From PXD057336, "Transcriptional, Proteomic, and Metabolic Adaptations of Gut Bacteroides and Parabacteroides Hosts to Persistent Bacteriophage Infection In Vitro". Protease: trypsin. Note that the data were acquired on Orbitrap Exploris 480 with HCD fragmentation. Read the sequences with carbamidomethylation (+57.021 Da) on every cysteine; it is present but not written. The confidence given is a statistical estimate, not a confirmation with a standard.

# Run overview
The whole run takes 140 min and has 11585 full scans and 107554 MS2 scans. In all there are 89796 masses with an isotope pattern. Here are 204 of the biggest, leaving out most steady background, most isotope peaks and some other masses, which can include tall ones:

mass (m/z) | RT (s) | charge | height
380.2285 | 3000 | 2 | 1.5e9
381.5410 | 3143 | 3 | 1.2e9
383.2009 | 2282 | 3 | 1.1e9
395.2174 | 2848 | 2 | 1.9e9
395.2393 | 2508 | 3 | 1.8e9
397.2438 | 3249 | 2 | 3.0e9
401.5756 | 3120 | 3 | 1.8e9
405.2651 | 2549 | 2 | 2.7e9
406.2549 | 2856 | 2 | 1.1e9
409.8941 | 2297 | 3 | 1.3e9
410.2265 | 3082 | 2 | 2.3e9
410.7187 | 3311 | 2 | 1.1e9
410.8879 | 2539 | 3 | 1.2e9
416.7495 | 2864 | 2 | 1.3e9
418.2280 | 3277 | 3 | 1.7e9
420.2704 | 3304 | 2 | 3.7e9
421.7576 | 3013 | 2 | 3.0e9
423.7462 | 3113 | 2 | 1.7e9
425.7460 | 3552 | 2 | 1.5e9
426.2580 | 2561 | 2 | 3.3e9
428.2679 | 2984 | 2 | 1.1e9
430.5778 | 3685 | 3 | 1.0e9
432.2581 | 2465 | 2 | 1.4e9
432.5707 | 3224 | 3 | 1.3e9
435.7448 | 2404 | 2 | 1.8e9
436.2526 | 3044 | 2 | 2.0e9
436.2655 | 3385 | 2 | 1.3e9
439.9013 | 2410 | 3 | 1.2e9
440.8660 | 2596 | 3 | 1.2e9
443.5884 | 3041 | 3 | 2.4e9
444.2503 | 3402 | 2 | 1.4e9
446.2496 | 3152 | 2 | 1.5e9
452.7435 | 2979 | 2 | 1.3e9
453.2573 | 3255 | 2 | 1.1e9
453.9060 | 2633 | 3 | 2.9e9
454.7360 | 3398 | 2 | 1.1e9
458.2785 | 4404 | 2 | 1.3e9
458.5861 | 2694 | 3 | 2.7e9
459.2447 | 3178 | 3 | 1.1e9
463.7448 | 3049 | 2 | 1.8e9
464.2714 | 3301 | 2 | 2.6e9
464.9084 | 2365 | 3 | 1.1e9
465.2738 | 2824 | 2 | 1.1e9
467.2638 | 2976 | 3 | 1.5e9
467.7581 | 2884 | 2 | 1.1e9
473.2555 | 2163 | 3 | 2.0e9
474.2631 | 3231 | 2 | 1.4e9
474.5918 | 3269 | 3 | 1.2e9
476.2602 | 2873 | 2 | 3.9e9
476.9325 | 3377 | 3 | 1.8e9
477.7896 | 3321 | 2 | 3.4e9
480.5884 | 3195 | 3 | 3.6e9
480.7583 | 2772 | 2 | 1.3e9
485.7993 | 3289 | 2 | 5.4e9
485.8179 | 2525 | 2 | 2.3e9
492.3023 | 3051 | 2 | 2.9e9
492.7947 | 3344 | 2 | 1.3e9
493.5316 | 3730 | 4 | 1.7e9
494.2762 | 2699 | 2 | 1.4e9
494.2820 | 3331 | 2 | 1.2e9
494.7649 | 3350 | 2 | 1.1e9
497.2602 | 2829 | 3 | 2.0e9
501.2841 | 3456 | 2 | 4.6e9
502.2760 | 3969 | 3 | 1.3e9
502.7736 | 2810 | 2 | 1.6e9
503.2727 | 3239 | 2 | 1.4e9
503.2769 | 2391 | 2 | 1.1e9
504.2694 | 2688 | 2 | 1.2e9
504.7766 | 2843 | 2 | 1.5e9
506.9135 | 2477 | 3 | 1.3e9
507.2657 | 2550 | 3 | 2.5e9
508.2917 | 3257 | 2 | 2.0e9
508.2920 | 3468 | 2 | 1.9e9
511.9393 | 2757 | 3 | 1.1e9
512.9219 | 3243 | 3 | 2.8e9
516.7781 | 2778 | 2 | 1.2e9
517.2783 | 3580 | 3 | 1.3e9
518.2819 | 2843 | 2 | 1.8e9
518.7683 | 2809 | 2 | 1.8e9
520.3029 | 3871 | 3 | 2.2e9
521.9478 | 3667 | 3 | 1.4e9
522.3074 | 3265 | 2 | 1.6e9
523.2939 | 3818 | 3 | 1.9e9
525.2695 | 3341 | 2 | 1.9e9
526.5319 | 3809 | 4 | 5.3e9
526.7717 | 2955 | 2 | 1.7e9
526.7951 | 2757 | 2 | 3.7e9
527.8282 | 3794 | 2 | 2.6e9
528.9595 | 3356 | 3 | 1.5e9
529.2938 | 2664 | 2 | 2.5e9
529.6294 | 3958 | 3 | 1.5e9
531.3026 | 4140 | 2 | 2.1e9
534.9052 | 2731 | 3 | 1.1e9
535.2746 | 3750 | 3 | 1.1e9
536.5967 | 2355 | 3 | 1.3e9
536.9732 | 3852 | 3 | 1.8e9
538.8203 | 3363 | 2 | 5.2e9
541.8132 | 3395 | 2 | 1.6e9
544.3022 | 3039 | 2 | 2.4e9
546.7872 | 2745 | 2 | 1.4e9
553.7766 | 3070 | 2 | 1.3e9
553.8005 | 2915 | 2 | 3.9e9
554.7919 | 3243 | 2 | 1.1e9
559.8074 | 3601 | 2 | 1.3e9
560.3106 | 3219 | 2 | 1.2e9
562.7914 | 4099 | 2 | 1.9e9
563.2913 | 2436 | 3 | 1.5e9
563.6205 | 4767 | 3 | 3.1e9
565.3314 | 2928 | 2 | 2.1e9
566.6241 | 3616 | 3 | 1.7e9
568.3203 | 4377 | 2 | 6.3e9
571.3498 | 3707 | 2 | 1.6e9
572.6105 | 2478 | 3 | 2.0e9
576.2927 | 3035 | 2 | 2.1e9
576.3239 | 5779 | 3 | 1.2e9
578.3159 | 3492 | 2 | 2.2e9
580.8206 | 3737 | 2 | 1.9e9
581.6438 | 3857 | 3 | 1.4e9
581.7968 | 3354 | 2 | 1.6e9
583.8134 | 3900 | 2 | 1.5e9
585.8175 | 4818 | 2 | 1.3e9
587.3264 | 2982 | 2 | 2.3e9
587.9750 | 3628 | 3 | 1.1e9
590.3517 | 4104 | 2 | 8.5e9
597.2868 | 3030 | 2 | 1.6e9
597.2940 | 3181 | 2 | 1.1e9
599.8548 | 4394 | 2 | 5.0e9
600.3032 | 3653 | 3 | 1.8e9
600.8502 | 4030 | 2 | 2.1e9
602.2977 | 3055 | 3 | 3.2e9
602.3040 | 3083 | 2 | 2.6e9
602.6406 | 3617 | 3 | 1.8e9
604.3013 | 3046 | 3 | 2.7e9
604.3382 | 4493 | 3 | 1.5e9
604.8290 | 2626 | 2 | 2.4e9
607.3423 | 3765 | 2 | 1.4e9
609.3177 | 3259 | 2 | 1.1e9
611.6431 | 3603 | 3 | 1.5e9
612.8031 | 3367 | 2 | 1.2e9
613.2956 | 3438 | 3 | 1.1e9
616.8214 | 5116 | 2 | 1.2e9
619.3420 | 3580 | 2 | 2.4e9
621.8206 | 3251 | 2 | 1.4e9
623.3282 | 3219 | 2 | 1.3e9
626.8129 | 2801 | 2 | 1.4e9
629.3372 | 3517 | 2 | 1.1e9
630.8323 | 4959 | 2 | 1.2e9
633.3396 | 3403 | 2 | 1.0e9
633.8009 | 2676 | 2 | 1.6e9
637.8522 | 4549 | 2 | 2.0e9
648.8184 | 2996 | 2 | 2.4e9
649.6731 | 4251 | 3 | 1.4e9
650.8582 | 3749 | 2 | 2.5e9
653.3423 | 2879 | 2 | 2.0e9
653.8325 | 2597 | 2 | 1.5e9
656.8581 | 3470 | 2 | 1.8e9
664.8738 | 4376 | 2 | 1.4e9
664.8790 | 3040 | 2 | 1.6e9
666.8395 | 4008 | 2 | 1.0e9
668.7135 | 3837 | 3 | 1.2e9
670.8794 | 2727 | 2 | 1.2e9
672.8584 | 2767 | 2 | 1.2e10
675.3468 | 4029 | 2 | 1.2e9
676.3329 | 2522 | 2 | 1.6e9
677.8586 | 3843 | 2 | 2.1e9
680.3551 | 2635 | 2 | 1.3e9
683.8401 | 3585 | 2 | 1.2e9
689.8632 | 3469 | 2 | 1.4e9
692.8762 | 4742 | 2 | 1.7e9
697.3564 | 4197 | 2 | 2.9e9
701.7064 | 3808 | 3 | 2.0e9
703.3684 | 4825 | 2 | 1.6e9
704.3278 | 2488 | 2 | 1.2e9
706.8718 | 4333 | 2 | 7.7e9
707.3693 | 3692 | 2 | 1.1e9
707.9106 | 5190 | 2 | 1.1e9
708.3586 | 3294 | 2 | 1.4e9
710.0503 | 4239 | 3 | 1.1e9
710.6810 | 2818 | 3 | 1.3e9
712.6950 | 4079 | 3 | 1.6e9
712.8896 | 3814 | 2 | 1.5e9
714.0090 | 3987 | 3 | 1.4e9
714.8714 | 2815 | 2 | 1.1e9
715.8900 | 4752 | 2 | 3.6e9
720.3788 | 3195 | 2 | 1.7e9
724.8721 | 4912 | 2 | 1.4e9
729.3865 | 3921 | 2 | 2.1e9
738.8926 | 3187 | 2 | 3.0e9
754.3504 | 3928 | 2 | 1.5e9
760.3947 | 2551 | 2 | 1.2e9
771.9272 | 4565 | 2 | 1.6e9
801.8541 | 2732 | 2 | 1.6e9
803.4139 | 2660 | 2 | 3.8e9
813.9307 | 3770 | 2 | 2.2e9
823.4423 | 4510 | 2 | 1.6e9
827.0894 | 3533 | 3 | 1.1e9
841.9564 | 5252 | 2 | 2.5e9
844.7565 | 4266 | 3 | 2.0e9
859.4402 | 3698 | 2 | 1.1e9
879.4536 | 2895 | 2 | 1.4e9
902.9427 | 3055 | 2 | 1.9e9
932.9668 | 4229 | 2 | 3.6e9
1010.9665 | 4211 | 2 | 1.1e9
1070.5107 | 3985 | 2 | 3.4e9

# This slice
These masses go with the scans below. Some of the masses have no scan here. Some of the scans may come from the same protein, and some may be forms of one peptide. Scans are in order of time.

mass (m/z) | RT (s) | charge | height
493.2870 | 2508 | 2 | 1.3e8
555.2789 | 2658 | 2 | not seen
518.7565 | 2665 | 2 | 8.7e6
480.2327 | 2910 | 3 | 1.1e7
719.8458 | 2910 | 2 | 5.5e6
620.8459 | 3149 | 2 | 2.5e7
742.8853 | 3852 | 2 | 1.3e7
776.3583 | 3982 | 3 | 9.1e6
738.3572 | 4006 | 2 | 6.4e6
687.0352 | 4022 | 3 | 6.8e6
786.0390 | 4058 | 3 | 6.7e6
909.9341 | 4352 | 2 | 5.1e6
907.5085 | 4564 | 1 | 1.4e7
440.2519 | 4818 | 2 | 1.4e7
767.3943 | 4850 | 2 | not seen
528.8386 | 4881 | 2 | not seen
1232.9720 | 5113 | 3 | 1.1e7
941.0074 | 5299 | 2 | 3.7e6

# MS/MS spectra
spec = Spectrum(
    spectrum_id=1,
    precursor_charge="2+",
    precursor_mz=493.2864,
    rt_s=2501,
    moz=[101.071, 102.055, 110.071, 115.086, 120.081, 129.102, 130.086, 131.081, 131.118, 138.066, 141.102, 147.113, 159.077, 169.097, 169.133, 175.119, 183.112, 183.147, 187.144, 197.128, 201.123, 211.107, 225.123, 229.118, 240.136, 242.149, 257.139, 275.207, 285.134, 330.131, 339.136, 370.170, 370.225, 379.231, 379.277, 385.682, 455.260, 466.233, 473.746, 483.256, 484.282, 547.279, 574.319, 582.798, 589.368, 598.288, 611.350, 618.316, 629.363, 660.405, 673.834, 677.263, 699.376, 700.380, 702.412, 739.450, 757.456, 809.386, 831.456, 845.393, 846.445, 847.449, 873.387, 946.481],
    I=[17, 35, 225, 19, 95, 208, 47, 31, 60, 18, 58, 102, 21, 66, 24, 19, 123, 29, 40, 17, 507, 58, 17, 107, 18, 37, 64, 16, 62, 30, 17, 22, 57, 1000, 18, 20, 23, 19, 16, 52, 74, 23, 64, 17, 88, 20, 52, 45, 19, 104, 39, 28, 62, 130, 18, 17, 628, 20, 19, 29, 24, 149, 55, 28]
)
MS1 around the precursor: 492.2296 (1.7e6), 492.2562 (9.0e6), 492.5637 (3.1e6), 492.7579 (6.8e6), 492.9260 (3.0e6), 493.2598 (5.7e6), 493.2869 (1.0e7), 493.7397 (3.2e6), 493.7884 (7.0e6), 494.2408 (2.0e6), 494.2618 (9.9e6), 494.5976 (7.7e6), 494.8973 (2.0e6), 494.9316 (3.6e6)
Ion assignments: nothing assigned
Suggested sequence: unassigned

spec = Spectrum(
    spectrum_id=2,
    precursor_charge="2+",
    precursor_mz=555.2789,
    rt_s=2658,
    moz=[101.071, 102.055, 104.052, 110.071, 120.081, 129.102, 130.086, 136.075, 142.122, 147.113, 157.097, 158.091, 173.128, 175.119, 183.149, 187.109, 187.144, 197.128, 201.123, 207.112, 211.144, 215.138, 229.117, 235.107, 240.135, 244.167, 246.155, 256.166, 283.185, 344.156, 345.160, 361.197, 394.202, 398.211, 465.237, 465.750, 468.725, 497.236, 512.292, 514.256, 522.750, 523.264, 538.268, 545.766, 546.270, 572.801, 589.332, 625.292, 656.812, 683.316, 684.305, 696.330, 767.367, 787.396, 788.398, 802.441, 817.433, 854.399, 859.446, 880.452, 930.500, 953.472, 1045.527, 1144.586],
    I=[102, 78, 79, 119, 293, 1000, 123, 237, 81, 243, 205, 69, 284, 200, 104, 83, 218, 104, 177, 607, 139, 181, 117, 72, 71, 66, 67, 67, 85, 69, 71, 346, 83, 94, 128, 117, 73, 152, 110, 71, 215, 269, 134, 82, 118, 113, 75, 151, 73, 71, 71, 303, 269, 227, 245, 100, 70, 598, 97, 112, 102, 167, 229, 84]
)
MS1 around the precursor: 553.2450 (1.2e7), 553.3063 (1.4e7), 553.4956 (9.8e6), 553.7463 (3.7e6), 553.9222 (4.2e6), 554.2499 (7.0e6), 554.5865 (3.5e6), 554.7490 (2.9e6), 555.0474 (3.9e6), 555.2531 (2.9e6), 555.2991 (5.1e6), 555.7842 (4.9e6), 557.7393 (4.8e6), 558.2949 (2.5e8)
Ion assignments:
129.10: a2
854.40: y8
696.33: y6
767.37: y7
136.08: Y immonium
157.10: b2
175.12: y1
953.47: y9
625.29: y5
102.06: E immonium
468.73: y9-NH3++
158.09: y1-NH3
246.16: y2
256.17: b3
Suggested sequence: GVVSAASYEAR, probability 0.90
Protein: DNA polymerase IV (dinB, A0AAQ0LQ05, Bacteroides intestinalis)

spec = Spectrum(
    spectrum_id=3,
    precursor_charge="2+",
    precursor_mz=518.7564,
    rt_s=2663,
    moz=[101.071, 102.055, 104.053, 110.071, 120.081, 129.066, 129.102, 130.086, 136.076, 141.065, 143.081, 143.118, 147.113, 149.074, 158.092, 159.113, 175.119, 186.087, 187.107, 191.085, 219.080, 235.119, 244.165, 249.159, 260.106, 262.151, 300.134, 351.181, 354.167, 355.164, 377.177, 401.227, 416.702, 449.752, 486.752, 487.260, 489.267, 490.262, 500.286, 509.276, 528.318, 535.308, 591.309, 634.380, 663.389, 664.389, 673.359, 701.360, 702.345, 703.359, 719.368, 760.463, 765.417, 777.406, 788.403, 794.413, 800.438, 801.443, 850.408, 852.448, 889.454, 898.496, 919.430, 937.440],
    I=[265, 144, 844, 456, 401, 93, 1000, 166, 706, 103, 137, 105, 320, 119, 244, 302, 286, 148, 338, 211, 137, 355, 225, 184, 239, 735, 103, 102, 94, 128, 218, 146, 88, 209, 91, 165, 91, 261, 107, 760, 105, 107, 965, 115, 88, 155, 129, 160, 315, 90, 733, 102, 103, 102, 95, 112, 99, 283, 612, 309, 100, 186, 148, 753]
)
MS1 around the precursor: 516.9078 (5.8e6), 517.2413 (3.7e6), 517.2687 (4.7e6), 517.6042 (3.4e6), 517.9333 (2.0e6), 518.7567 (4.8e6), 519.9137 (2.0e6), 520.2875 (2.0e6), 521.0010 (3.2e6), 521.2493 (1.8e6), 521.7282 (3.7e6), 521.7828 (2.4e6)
Ion assignments:
591.31: y5
104.05: M immonium
937.44: y8
262.15: y2
719.37: y6
850.41: y7
187.11: b2
702.35: y6-NH3
159.11: a2
175.12: y1
101.07: Q immonium
490.26: y4
158.09: y1-NH3
260.11: int(MQ)
377.18: y3
191.09: int(SM-CO)
701.36: y6-H2O
919.43: y8-H2O
219.08: int(SM)
300.13: b3-H2O
351.18: y6-H2O++
416.70: y7-H2O++
Suggested sequence: VSMQTIDSR, probability 0.99
Protein: Beta-glucosidase (DWZ32_10695, A0AB37MAD2, Bacteroides intestinalis)

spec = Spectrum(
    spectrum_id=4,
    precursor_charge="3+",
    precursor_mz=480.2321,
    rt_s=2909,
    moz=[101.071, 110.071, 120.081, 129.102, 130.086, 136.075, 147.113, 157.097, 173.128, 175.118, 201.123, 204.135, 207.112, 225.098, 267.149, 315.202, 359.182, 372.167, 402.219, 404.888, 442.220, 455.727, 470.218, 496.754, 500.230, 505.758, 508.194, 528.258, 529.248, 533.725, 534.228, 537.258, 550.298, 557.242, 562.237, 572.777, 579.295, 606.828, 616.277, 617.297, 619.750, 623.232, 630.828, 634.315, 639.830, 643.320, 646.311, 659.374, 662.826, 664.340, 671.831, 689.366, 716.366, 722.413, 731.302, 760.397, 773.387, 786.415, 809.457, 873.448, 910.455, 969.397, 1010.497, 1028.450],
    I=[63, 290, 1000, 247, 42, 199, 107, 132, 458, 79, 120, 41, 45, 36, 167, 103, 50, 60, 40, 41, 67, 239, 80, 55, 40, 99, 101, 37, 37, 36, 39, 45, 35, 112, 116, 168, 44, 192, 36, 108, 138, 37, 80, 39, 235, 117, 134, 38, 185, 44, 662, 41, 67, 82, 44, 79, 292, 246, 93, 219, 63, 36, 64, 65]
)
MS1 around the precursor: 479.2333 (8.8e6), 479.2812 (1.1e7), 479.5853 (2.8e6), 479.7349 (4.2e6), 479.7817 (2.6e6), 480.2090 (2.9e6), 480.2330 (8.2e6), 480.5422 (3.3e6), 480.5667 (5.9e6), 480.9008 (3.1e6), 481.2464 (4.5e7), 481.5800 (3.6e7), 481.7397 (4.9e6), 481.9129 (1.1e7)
Ion assignments:
120.08: F immonium
773.39: y7
110.07: H immonium
455.73: y8++
136.08: Y immonium
572.78: y10++
267.15: a2
646.31: y11++
617.30: y5
175.12: y1
716.37: y6
101.07: Q immonium
910.46: y8
372.17: int(AYH)
537.26: y9++
528.26: y9-H2O++
529.25: b4
Suggested sequence: FFAYHGVGQQER, probability 0.99
Protein: 7,8-dihydroneopterin aldolase (folB, A0A3E4KYS3, Bacteroides intestinalis)

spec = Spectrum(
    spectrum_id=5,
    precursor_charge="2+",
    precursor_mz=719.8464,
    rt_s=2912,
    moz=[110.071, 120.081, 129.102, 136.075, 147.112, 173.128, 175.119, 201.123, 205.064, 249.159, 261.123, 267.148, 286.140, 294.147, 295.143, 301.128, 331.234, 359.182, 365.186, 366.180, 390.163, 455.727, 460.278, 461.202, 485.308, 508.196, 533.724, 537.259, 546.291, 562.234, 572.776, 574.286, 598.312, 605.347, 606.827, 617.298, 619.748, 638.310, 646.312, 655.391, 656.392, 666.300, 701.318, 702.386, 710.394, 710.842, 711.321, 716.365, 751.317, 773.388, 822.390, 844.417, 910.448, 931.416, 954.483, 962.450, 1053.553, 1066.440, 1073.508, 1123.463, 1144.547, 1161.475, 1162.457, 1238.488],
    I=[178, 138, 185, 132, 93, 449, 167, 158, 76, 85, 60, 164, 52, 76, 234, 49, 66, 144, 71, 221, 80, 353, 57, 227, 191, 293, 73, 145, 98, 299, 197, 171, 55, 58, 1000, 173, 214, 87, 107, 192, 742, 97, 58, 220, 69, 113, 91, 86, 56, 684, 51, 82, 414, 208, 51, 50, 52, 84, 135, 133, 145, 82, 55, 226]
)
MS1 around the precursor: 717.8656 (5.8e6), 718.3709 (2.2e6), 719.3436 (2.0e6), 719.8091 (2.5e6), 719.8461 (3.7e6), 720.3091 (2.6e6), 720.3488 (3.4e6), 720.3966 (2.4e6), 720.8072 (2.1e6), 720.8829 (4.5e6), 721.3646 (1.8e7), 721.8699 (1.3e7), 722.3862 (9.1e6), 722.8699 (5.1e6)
Same neutral mass as scan 4, at another charge and at about the same time. Shared peaks include that scan's y5, y6, y7, y8, y8++, y9++, y10++ and y11++.
Ion assignments:
773.39: y7
910.45: y8
455.73: y8++
295.14: b2
366.18: b3
572.78: y10++
110.07: H immonium
617.30: y5
175.12: y1
267.15: a2
537.26: y9++
1144.55: y10
120.08: F immonium
1073.51: y9
136.08: Y immonium
710.84: precursor-H2O++
646.31: y11++
666.30: b5
638.31: a5
716.37: y6
822.39: b7
Suggested sequence: FFAYHGVGQQER, probability 0.99
Protein: 7,8-dihydroneopterin aldolase (folB, A0A3E4KYS3, Bacteroides intestinalis)

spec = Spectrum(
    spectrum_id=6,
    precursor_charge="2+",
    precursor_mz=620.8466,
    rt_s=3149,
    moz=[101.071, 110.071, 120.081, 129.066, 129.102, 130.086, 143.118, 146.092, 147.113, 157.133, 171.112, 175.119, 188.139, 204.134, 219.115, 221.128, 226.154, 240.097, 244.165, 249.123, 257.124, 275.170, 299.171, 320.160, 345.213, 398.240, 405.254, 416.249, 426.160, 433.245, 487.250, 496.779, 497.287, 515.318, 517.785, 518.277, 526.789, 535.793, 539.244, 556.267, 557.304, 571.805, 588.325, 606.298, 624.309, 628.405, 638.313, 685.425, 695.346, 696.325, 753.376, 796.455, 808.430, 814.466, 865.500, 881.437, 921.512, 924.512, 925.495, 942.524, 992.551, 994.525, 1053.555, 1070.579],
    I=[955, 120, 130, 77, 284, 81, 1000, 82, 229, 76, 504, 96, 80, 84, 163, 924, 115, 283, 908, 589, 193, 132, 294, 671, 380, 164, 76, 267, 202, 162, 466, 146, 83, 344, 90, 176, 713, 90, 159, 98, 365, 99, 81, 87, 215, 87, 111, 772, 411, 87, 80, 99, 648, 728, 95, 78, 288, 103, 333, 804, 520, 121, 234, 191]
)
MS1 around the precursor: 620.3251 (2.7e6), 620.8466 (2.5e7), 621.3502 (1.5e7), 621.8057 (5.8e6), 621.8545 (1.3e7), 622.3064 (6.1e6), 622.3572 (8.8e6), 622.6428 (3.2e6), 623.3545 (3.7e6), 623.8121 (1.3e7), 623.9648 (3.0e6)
Ion assignments:
143.12: a2
101.07: Q immonium
244.17: y2
942.52: y9
685.43: y7
814.47: y8
526.79: y10-H2O++
171.11: b2
345.21: y3
515.32: y5
925.50: y9-NH3
299.17: b3
129.10: y1-H2O
416.25: y4
1053.56: y10-NH3
147.11: y1
257.12: int(QQ)
1070.58: y10
398.24: y4-H2O
539.24: b5-NH3
226.15: y2-H2O
924.51: y9-H2O
796.46: y8-H2O
556.27: b5
535.79: y10++
628.41: y6
130.09: y1-NH3
Suggested sequence: GLQQEGLVATPK, probability 0.99
Protein: Beta-glucosidase (DWZ32_10695, A0AB37MAD2, Bacteroides intestinalis)
Likely co-fragmented peptide: TFAIIAHPDAGK [z=2] - y2 204.13, b2 249.12, y3 275.17, b3 320.16, b4 433.25, y5 487.25, y6 624.31, y7 695.35, y8 808.43, y9 921.51, y10 992.55

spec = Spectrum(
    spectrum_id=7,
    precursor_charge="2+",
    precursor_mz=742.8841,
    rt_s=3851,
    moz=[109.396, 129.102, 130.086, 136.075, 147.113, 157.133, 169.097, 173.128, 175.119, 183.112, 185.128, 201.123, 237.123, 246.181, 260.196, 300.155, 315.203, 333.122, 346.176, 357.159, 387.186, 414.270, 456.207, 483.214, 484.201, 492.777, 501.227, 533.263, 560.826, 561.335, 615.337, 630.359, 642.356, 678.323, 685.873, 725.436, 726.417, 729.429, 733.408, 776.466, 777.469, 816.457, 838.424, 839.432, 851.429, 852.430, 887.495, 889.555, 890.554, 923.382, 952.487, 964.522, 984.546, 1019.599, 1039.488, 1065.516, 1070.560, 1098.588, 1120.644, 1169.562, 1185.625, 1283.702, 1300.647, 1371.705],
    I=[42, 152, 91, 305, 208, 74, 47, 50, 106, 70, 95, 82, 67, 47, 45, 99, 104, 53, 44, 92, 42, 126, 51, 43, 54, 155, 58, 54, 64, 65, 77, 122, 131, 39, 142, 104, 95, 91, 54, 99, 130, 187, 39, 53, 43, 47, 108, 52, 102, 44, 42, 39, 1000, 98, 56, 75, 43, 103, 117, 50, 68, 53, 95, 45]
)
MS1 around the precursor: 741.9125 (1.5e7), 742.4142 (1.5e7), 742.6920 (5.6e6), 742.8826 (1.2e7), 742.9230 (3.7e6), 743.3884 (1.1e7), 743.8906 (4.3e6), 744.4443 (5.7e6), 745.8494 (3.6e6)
Ion assignments:
984.55: y9
816.46: y7
492.78: y9++
630.36: y5
887.50: y8
175.12: y1
1098.59: y10
300.16: b3
1300.65: y12
185.13: b2
729.43: y6
157.13: a2
1185.63: y11
501.23: b5
484.20: b5-NH3
169.10: int(PA)
483.21: b5-H2O
387.19: b4
Suggested sequence: IADSNPASVQDVLR, probability 0.90
Protein: TonB dependent receptor (BILFYP9_02692, A0A6N2VQE4, Bacteroides intestinalis)
Likely co-fragmented peptide: ISYTEISKFPAVK [z=2] - y1 147.11, b2 201.12, y2 246.18, y4 414.27, y5 561.34, y7 776.47, y8 889.56

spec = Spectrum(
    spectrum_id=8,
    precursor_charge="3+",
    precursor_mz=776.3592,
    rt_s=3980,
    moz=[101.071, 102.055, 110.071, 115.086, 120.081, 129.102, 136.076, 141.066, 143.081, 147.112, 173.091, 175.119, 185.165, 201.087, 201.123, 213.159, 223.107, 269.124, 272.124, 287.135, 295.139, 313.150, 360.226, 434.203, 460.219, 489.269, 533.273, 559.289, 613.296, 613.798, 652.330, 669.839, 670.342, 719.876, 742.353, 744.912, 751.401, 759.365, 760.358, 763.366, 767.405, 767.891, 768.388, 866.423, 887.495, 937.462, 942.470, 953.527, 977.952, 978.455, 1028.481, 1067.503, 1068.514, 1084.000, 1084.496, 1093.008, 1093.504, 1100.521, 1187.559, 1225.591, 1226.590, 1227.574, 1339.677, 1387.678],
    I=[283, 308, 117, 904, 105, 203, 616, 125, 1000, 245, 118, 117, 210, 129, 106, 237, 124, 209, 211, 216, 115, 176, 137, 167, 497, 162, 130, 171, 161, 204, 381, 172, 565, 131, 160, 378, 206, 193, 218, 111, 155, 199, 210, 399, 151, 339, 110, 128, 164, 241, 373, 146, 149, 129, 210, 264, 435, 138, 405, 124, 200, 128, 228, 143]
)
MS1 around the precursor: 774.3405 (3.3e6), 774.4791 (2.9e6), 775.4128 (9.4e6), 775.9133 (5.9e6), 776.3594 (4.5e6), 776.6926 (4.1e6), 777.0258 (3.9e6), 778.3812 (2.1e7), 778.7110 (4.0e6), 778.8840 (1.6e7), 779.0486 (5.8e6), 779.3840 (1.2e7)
Ion assignments:
143.08: b2
115.09: a2
136.08: Y immonium
1093.50: y19++ 13C
1187.56: y10
866.42: y7
652.33: y5
1028.48: y18++
937.46: y8
102.06: E immonium
1093.01: y19++
147.11: y1
978.46: y17++ 13C
272.12: b3
1084.50: y19-NH3++
751.40: y6
129.10: y1-H2O
977.95: y17++
489.27: y4
1387.68: y12
1100.52: y9
360.23: y3
201.09: int(AE)
1084.00: y19-H2O++
173.09: int(AE-CO)
110.07: H immonium
201.12: int(VT)
Suggested sequence: AAETDDVTHTVSYADVYENVK, probability 0.99
Protein: 7,8-dihydroneopterin aldolase (folB, A0A3E4KYS3, Bacteroides intestinalis)

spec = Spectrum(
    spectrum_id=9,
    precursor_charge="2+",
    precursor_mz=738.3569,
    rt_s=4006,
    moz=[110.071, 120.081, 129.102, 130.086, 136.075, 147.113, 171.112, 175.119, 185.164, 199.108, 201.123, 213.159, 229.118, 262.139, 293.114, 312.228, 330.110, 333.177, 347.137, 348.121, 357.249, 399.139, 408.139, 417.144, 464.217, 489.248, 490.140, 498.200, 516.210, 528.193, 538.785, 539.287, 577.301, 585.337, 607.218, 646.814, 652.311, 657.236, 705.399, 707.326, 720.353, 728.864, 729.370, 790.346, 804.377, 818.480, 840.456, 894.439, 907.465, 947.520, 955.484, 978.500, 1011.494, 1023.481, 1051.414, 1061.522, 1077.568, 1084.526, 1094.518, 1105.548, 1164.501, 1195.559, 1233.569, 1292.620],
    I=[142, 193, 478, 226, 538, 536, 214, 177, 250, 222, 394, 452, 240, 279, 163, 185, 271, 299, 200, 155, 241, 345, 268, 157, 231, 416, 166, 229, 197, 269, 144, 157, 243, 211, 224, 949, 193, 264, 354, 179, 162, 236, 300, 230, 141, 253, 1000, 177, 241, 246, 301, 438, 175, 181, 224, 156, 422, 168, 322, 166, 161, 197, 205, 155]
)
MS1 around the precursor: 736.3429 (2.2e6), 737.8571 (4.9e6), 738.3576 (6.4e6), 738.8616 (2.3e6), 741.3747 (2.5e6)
Ion assignments:
840.46: y8
136.08: Y immonium
201.12: a2
955.48: y9
229.12: b2
585.34: y5
175.12: y1
1084.53: y10
Suggested sequence: DIYEDPSAPIEAR, probability 0.99
Protein: Beta-glucosidase (DWZ32_10695, A0AB37MAD2, Bacteroides intestinalis)
Likely co-fragmented peptide: LAPTAEELYPNMK [z=2] - y1 147.11, y4 489.25, y5 652.31, y7 894.44, y8 1023.48, y9 1094.52, y10 1195.56, y11 1292.62

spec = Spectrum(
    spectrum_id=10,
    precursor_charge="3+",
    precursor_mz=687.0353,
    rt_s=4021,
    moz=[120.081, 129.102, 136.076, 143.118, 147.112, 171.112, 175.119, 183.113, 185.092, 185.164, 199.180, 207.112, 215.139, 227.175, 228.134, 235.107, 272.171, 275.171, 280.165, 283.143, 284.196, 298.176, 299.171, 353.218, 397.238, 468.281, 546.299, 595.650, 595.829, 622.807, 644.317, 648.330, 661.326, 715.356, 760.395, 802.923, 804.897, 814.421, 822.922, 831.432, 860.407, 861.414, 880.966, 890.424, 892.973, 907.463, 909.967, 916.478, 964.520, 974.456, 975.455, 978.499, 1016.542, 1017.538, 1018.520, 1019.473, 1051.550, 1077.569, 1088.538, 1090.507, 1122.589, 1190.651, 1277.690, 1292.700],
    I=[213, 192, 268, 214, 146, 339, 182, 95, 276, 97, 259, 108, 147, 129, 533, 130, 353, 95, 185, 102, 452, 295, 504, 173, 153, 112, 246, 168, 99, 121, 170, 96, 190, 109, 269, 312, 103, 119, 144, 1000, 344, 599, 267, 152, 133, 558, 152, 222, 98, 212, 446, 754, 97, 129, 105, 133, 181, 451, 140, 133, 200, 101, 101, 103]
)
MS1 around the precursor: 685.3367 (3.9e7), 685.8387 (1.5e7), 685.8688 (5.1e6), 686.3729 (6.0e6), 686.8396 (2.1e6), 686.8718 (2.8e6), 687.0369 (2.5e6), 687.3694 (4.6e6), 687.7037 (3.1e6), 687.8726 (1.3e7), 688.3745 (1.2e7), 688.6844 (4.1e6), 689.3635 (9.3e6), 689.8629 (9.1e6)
Ion assignments:
831.43: y16++
228.13: b2
299.17: b3
1077.57: b12-H2O
802.92: y15++
136.08: Y immonium
880.97: y17++
916.48: y18++
1122.59: y10
175.12: y1
1051.55: y9
822.92: y16-NH3++
1292.70: y12
964.52: y8
Suggested sequence: LNAVGPNTGLASGVDKLYNR, probability 0.90
Protein: TonB dependent receptor (BILFYP9_02692, A0A6N2VQE4, Bacteroides intestinalis)
Likely co-fragmented peptide: AVLINPDGSLTDR [z=2] - b2 171.11, b3 284.20, y6 648.33, y8 860.41, y9 974.46

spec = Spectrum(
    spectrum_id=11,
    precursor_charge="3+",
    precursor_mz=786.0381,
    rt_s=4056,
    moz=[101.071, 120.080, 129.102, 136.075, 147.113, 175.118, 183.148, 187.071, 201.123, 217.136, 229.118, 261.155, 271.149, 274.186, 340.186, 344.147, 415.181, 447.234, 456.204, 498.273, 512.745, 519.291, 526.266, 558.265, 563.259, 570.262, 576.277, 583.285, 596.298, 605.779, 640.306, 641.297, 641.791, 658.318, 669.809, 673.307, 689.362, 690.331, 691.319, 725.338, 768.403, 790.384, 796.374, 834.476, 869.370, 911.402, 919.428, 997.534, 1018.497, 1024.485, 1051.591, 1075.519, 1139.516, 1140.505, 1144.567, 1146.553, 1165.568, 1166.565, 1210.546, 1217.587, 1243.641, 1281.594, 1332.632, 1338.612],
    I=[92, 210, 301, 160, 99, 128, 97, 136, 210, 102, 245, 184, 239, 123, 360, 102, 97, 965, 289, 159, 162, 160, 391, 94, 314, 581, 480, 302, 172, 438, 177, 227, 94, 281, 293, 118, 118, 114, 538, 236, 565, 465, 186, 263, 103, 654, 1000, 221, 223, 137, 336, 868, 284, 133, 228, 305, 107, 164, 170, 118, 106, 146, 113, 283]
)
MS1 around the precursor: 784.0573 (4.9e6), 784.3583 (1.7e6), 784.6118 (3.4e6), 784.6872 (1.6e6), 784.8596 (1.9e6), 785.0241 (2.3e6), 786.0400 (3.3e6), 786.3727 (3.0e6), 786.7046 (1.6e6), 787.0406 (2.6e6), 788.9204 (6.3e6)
Ion assignments:
919.43: y7
1075.52: y9
911.40: b8
570.26: b10++
691.32: y5
790.38: y6
605.78: b11++
563.26: y4
1146.55: y10
669.81: b13++
456.20: b8++
1139.52: b10
1338.61: b13
229.12: int(DL)
271.15: b2
725.34: b6
641.30: b12++
1018.50: y8
796.37: b7
596.30: b5
1210.55: b11
512.75: b9++
1281.59: b12
1024.49: b9
187.07: int(AD)
274.19: y2
1217.59: y11
673.31: y5-H2O
1332.63: y12
344.15: int(DLD)
415.18: int(ADLD)
101.07: Q immonium
Suggested sequence: RNPPMEADLDAAGVEVQCERV, probability 0.99
Protein: 7,8-dihydroneopterin aldolase (folB, A0A3E4KYS3, Bacteroides intestinalis)
Likely co-fragmented peptide: ISGAVM[Oxidation]YPNTVLYK [z=2] - y1 147.11, b2 201.12, y7 834.48, y8 997.53, y9 1144.57, y10 1243.64

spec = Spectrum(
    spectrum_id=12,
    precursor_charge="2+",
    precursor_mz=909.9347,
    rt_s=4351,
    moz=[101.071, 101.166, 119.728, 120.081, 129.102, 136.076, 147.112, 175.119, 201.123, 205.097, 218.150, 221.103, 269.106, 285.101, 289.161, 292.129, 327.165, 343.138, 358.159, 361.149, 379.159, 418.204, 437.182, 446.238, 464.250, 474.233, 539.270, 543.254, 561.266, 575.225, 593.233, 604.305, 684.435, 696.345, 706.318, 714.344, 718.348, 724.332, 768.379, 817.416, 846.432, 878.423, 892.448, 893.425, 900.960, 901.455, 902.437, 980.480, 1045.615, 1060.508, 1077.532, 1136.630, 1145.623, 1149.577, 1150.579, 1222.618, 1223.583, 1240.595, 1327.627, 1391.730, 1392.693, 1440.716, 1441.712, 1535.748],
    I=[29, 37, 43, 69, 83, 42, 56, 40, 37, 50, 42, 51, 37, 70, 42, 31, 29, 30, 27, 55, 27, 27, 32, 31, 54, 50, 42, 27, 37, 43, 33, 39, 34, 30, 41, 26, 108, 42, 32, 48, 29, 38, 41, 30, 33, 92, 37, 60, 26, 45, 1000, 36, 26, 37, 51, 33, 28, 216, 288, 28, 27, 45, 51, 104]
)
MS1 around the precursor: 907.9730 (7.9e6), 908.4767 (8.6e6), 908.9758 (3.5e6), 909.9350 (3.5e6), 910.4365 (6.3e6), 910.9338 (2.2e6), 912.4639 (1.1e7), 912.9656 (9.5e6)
Ion assignments:
1077.53: y9
1327.63: y11
1240.60: y10
718.35: y6
120.08: F immonium
980.48: y8
361.15: b4-H2O
1441.71: y12 13C
474.23: b5-H2O
205.10: b2
817.42: y7
1060.51: y9-NH3
1440.72: y12
136.08: Y immonium
539.27: y9++
724.33: b7-H2O
289.16: y2
175.12: y1
604.31: y5
561.27: b6-H2O
201.12: int(SL)
292.13: b3
379.16: b4
418.20: y3
Suggested sequence: FGSSLSYPYVNSVENR, probability 0.99
Protein: Beta-glucosidase (DWZ32_10695, A0AB37MAD2, Bacteroides intestinalis)

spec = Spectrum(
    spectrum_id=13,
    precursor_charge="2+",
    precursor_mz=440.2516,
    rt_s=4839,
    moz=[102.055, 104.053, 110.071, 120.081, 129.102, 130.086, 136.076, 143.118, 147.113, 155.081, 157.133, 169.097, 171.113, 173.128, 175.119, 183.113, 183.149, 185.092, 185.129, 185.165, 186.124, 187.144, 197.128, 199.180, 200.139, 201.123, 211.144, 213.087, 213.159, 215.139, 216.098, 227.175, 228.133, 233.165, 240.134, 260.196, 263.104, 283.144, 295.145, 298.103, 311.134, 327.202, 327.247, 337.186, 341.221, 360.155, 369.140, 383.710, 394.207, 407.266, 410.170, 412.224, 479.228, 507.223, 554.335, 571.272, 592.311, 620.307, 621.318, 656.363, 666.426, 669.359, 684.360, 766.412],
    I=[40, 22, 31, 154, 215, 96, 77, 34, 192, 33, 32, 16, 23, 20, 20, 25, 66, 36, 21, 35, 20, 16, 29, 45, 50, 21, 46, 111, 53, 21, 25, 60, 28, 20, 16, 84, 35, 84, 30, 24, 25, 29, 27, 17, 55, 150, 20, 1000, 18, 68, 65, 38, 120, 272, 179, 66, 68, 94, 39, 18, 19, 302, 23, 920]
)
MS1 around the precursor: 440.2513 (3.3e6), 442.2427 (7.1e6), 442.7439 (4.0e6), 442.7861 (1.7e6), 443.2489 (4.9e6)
Ion assignments:
383.71: y6++
766.41: y6
669.36: y5
507.22: int(PDFF)
129.10: y1-H2O
147.11: y1
554.34: y4
120.08: F immonium
360.16: int(PDF)
213.09: int(PD)
130.09: y1-NH3
620.31: b5
260.20: y2
407.27: y3
592.31: a5
183.15: a2
410.17: int(DFF)
211.14: b2
185.09: int(PD-CO)
263.10: int(DF)
295.15: int(FF)
Suggested sequence: IPDFFIK, probability 0.99
Protein: Putative N-acetyltransferase YvbK (yvbK, A0A6N2XDD7, Bacteroides intestinalis)

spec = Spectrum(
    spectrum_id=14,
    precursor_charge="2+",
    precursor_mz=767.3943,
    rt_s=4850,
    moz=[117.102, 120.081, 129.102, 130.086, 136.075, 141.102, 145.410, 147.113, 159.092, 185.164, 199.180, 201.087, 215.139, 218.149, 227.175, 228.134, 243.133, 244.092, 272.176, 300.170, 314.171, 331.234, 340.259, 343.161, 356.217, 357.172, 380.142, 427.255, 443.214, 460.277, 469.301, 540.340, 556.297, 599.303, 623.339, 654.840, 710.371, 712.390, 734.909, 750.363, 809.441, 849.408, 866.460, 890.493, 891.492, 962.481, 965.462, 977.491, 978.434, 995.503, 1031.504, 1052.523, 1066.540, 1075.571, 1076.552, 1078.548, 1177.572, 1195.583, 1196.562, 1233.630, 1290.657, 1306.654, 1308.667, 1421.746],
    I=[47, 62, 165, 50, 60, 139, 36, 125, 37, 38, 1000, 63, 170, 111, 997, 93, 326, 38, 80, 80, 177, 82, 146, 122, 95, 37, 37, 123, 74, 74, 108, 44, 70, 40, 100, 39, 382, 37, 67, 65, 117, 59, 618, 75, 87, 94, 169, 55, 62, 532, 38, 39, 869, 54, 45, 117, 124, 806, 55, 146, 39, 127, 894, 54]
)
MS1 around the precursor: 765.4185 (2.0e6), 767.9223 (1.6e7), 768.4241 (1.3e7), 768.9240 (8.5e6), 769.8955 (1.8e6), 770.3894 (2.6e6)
Ion assignments:
965.46: y8
129.10: y1-H2O
1306.65: y11
147.11: y1
343.16: b3
1078.55: y9
228.13: b2
750.36: y6
130.09: y1-NH3
Suggested sequence: VQDLLSQMTLEEK, probability 0.90
Protein: Beta-glucosidase (DWZ32_10695, A0AB37MAD2, Bacteroides intestinalis)
Likely co-fragmented peptide: IIIEAEGVSYEIAK [z=2] - y2 218.15, b2 227.18, y3 331.23, b3 340.26, y4 460.28, b4 469.30, b5 540.34, y5 623.34, y6 710.37, y7 809.44, y8 866.46, y9 995.50, y10 1066.54, b10 1075.57, y11 1195.58, y12 1308.67, y13 1421.75

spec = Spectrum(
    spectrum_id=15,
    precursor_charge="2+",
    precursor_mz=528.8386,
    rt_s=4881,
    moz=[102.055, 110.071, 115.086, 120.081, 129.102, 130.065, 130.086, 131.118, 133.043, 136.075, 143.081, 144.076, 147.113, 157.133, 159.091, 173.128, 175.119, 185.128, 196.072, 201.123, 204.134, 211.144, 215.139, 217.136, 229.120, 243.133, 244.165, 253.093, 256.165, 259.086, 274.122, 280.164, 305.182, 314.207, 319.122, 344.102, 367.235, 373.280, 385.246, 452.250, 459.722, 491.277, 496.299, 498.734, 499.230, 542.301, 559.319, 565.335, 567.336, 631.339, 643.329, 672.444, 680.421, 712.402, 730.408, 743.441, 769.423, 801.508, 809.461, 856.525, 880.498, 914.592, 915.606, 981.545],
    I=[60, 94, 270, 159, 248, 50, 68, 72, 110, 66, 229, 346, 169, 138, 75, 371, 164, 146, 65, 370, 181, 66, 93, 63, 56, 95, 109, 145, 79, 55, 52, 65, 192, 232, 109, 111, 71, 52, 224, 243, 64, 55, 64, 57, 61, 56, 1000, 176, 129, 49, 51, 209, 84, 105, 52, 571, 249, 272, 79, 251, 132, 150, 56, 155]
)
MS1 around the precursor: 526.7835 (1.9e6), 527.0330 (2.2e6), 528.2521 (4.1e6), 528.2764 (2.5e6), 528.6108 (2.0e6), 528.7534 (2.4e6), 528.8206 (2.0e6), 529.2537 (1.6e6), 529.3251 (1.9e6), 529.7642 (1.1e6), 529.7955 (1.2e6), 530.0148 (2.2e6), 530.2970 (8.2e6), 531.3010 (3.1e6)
Ion assignments:
801.51: y7
115.09: a2
129.10: y1-H2O
143.08: b2
147.11: y1
914.59: y8
256.17: b3
130.09: y1-NH3
102.06: E immonium
373.28: y3
Suggested sequence: AALESIVLLK, probability 0.90
Protein: Beta-glucosidase (DWZ32_10695, A0AB37MAD2, Bacteroides intestinalis)
Likely co-fragmented peptide: AALCWTAEIAHLAR [z=3] - y1 175.12, y4 496.30, y5 567.34, y6 680.42, y7 809.46, y8 880.50, y9 981.55

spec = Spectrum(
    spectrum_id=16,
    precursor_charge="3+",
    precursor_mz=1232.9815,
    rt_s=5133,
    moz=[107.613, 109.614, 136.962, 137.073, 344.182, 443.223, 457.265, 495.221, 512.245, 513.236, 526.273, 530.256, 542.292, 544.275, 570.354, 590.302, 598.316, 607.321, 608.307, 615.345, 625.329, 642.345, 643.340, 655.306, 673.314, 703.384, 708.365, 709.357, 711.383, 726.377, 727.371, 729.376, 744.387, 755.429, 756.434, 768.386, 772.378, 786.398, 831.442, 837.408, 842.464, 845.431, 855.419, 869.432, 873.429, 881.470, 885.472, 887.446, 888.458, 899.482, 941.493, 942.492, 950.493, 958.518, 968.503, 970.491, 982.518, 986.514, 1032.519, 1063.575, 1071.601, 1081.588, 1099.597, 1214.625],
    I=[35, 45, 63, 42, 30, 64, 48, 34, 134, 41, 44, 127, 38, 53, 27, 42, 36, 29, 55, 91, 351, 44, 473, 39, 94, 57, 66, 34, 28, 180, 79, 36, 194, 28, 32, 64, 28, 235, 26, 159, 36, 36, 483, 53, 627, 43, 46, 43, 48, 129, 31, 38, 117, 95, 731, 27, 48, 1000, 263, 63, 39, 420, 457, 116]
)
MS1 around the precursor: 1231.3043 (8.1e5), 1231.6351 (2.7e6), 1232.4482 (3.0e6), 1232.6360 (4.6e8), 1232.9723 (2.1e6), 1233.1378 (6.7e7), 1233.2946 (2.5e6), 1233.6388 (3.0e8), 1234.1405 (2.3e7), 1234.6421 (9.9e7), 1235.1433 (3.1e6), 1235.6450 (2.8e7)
Ion assignments: nothing assigned
Suggested sequence: none found

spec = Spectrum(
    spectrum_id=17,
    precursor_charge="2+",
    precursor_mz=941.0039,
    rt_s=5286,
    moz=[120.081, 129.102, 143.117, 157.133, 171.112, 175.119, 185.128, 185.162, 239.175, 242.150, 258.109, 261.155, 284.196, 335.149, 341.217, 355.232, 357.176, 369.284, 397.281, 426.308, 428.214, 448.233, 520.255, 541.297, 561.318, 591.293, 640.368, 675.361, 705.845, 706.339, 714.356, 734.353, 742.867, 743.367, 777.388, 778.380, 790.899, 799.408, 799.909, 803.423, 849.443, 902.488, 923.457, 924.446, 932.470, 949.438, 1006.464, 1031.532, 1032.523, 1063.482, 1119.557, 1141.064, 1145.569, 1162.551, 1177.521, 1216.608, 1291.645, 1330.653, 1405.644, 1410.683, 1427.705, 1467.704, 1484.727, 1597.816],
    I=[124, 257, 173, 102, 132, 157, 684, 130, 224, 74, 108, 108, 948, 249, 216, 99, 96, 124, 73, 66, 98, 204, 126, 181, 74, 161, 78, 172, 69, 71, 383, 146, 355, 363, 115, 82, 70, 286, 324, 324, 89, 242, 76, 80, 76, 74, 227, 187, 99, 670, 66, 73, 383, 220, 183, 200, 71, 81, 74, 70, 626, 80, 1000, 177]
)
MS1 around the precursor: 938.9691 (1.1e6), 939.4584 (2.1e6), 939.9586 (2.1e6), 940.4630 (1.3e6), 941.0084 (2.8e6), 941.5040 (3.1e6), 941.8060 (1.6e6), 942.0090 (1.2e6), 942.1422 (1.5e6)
Ion assignments:
1484.73: y13
284.20: b3
185.13: b2
1427.71: y12
1145.57: y9
714.36: y12++
743.37: y13++ 13C
742.87: y13++
799.91: y14++ 13C
803.42: y6
799.41: y14++
335.15: y2
902.49: y7
341.22: int(NLI)
448.23: y3
1216.61: y10
1031.53: y8
1597.82: y14
143.12: int(AV-CO)
675.36: y5
175.12: y1
734.35: y13-NH3++
171.11: int(AV)
369.28: a4
157.13: a2
357.18: int(EVQ)
1330.65: y11
1467.70: y13-NH3
561.32: y4
397.28: b4
790.90: y14-NH3++
1410.68: y12-NH3
705.85: y12-NH3++
Suggested sequence: IAVIGPNANEVQNLICR, probability 0.99
Protein: Beta-glucosidase (DWZ32_10695, A0AB37MAD2, Bacteroides intestinalis)

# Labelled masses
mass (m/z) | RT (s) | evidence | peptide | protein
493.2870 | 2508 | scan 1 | no label | -
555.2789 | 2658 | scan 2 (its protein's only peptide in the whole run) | GVVSAASYEAR | dinB (rests on one peptide)
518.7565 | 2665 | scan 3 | VSMQTIDSR | Beta-glucosidase (A0AB37MAD2)
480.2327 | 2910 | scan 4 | FFAYHGVGQQER | folB
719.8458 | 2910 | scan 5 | FFAYHGVGQQER | folB
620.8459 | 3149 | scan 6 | GLQQEGLVATPK | Beta-glucosidase (A0AB37MAD2)
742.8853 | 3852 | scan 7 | IADSNPASVQDVLR | TonB dependent receptor (A0A6N2VQE4)
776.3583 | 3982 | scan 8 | AAETDDVTHTVSYADVYENVK | folB
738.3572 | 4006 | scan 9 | DIYEDPSAPIEAR | Beta-glucosidase (A0AB37MAD2)
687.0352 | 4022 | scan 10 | LNAVGPNTGLASGVDKLYNR | TonB dependent receptor (A0A6N2VQE4)
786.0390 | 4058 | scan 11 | RNPPMEADLDAAGVEVQCERV | folB
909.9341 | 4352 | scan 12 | FGSSLSYPYVNSVENR | Beta-glucosidase (A0AB37MAD2)
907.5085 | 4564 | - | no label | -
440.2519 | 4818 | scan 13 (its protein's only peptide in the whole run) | IPDFFIK | yvbK (rests on one peptide)
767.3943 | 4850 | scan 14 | VQDLLSQMTLEEK | Beta-glucosidase (A0AB37MAD2)
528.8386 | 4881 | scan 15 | AALESIVLLK | Beta-glucosidase (A0AB37MAD2)
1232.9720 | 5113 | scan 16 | no label | -
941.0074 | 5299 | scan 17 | IAVIGPNANEVQNLICR | Beta-glucosidase (A0AB37MAD2)

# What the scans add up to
- Scans 3, 6, 9, 12, 14, 15 and 17: 7 peptides of Beta-glucosidase (DWZ32_10695, A0AB37MAD2, Bacteroides intestinalis). These scans cover residues 40-65, 110-125, 231-242, 379-387, 428-437 and 452-468 of its 786 residues.
- Scans 4, 5, 8 and 11: 3 peptides of 7,8-dihydroneopterin aldolase (folB, A0A3E4KYS3, Bacteroides intestinalis). These scans cover residues 12-23, 42-62 and 100-120 of its 120 residues.
- Scans 7 and 10: 2 peptides of TonB dependent receptor (BILFYP9_02692, A0A6N2VQE4, Bacteroides intestinalis). These scans cover residues 144-157 and 1015-1034 of its 1099 residues.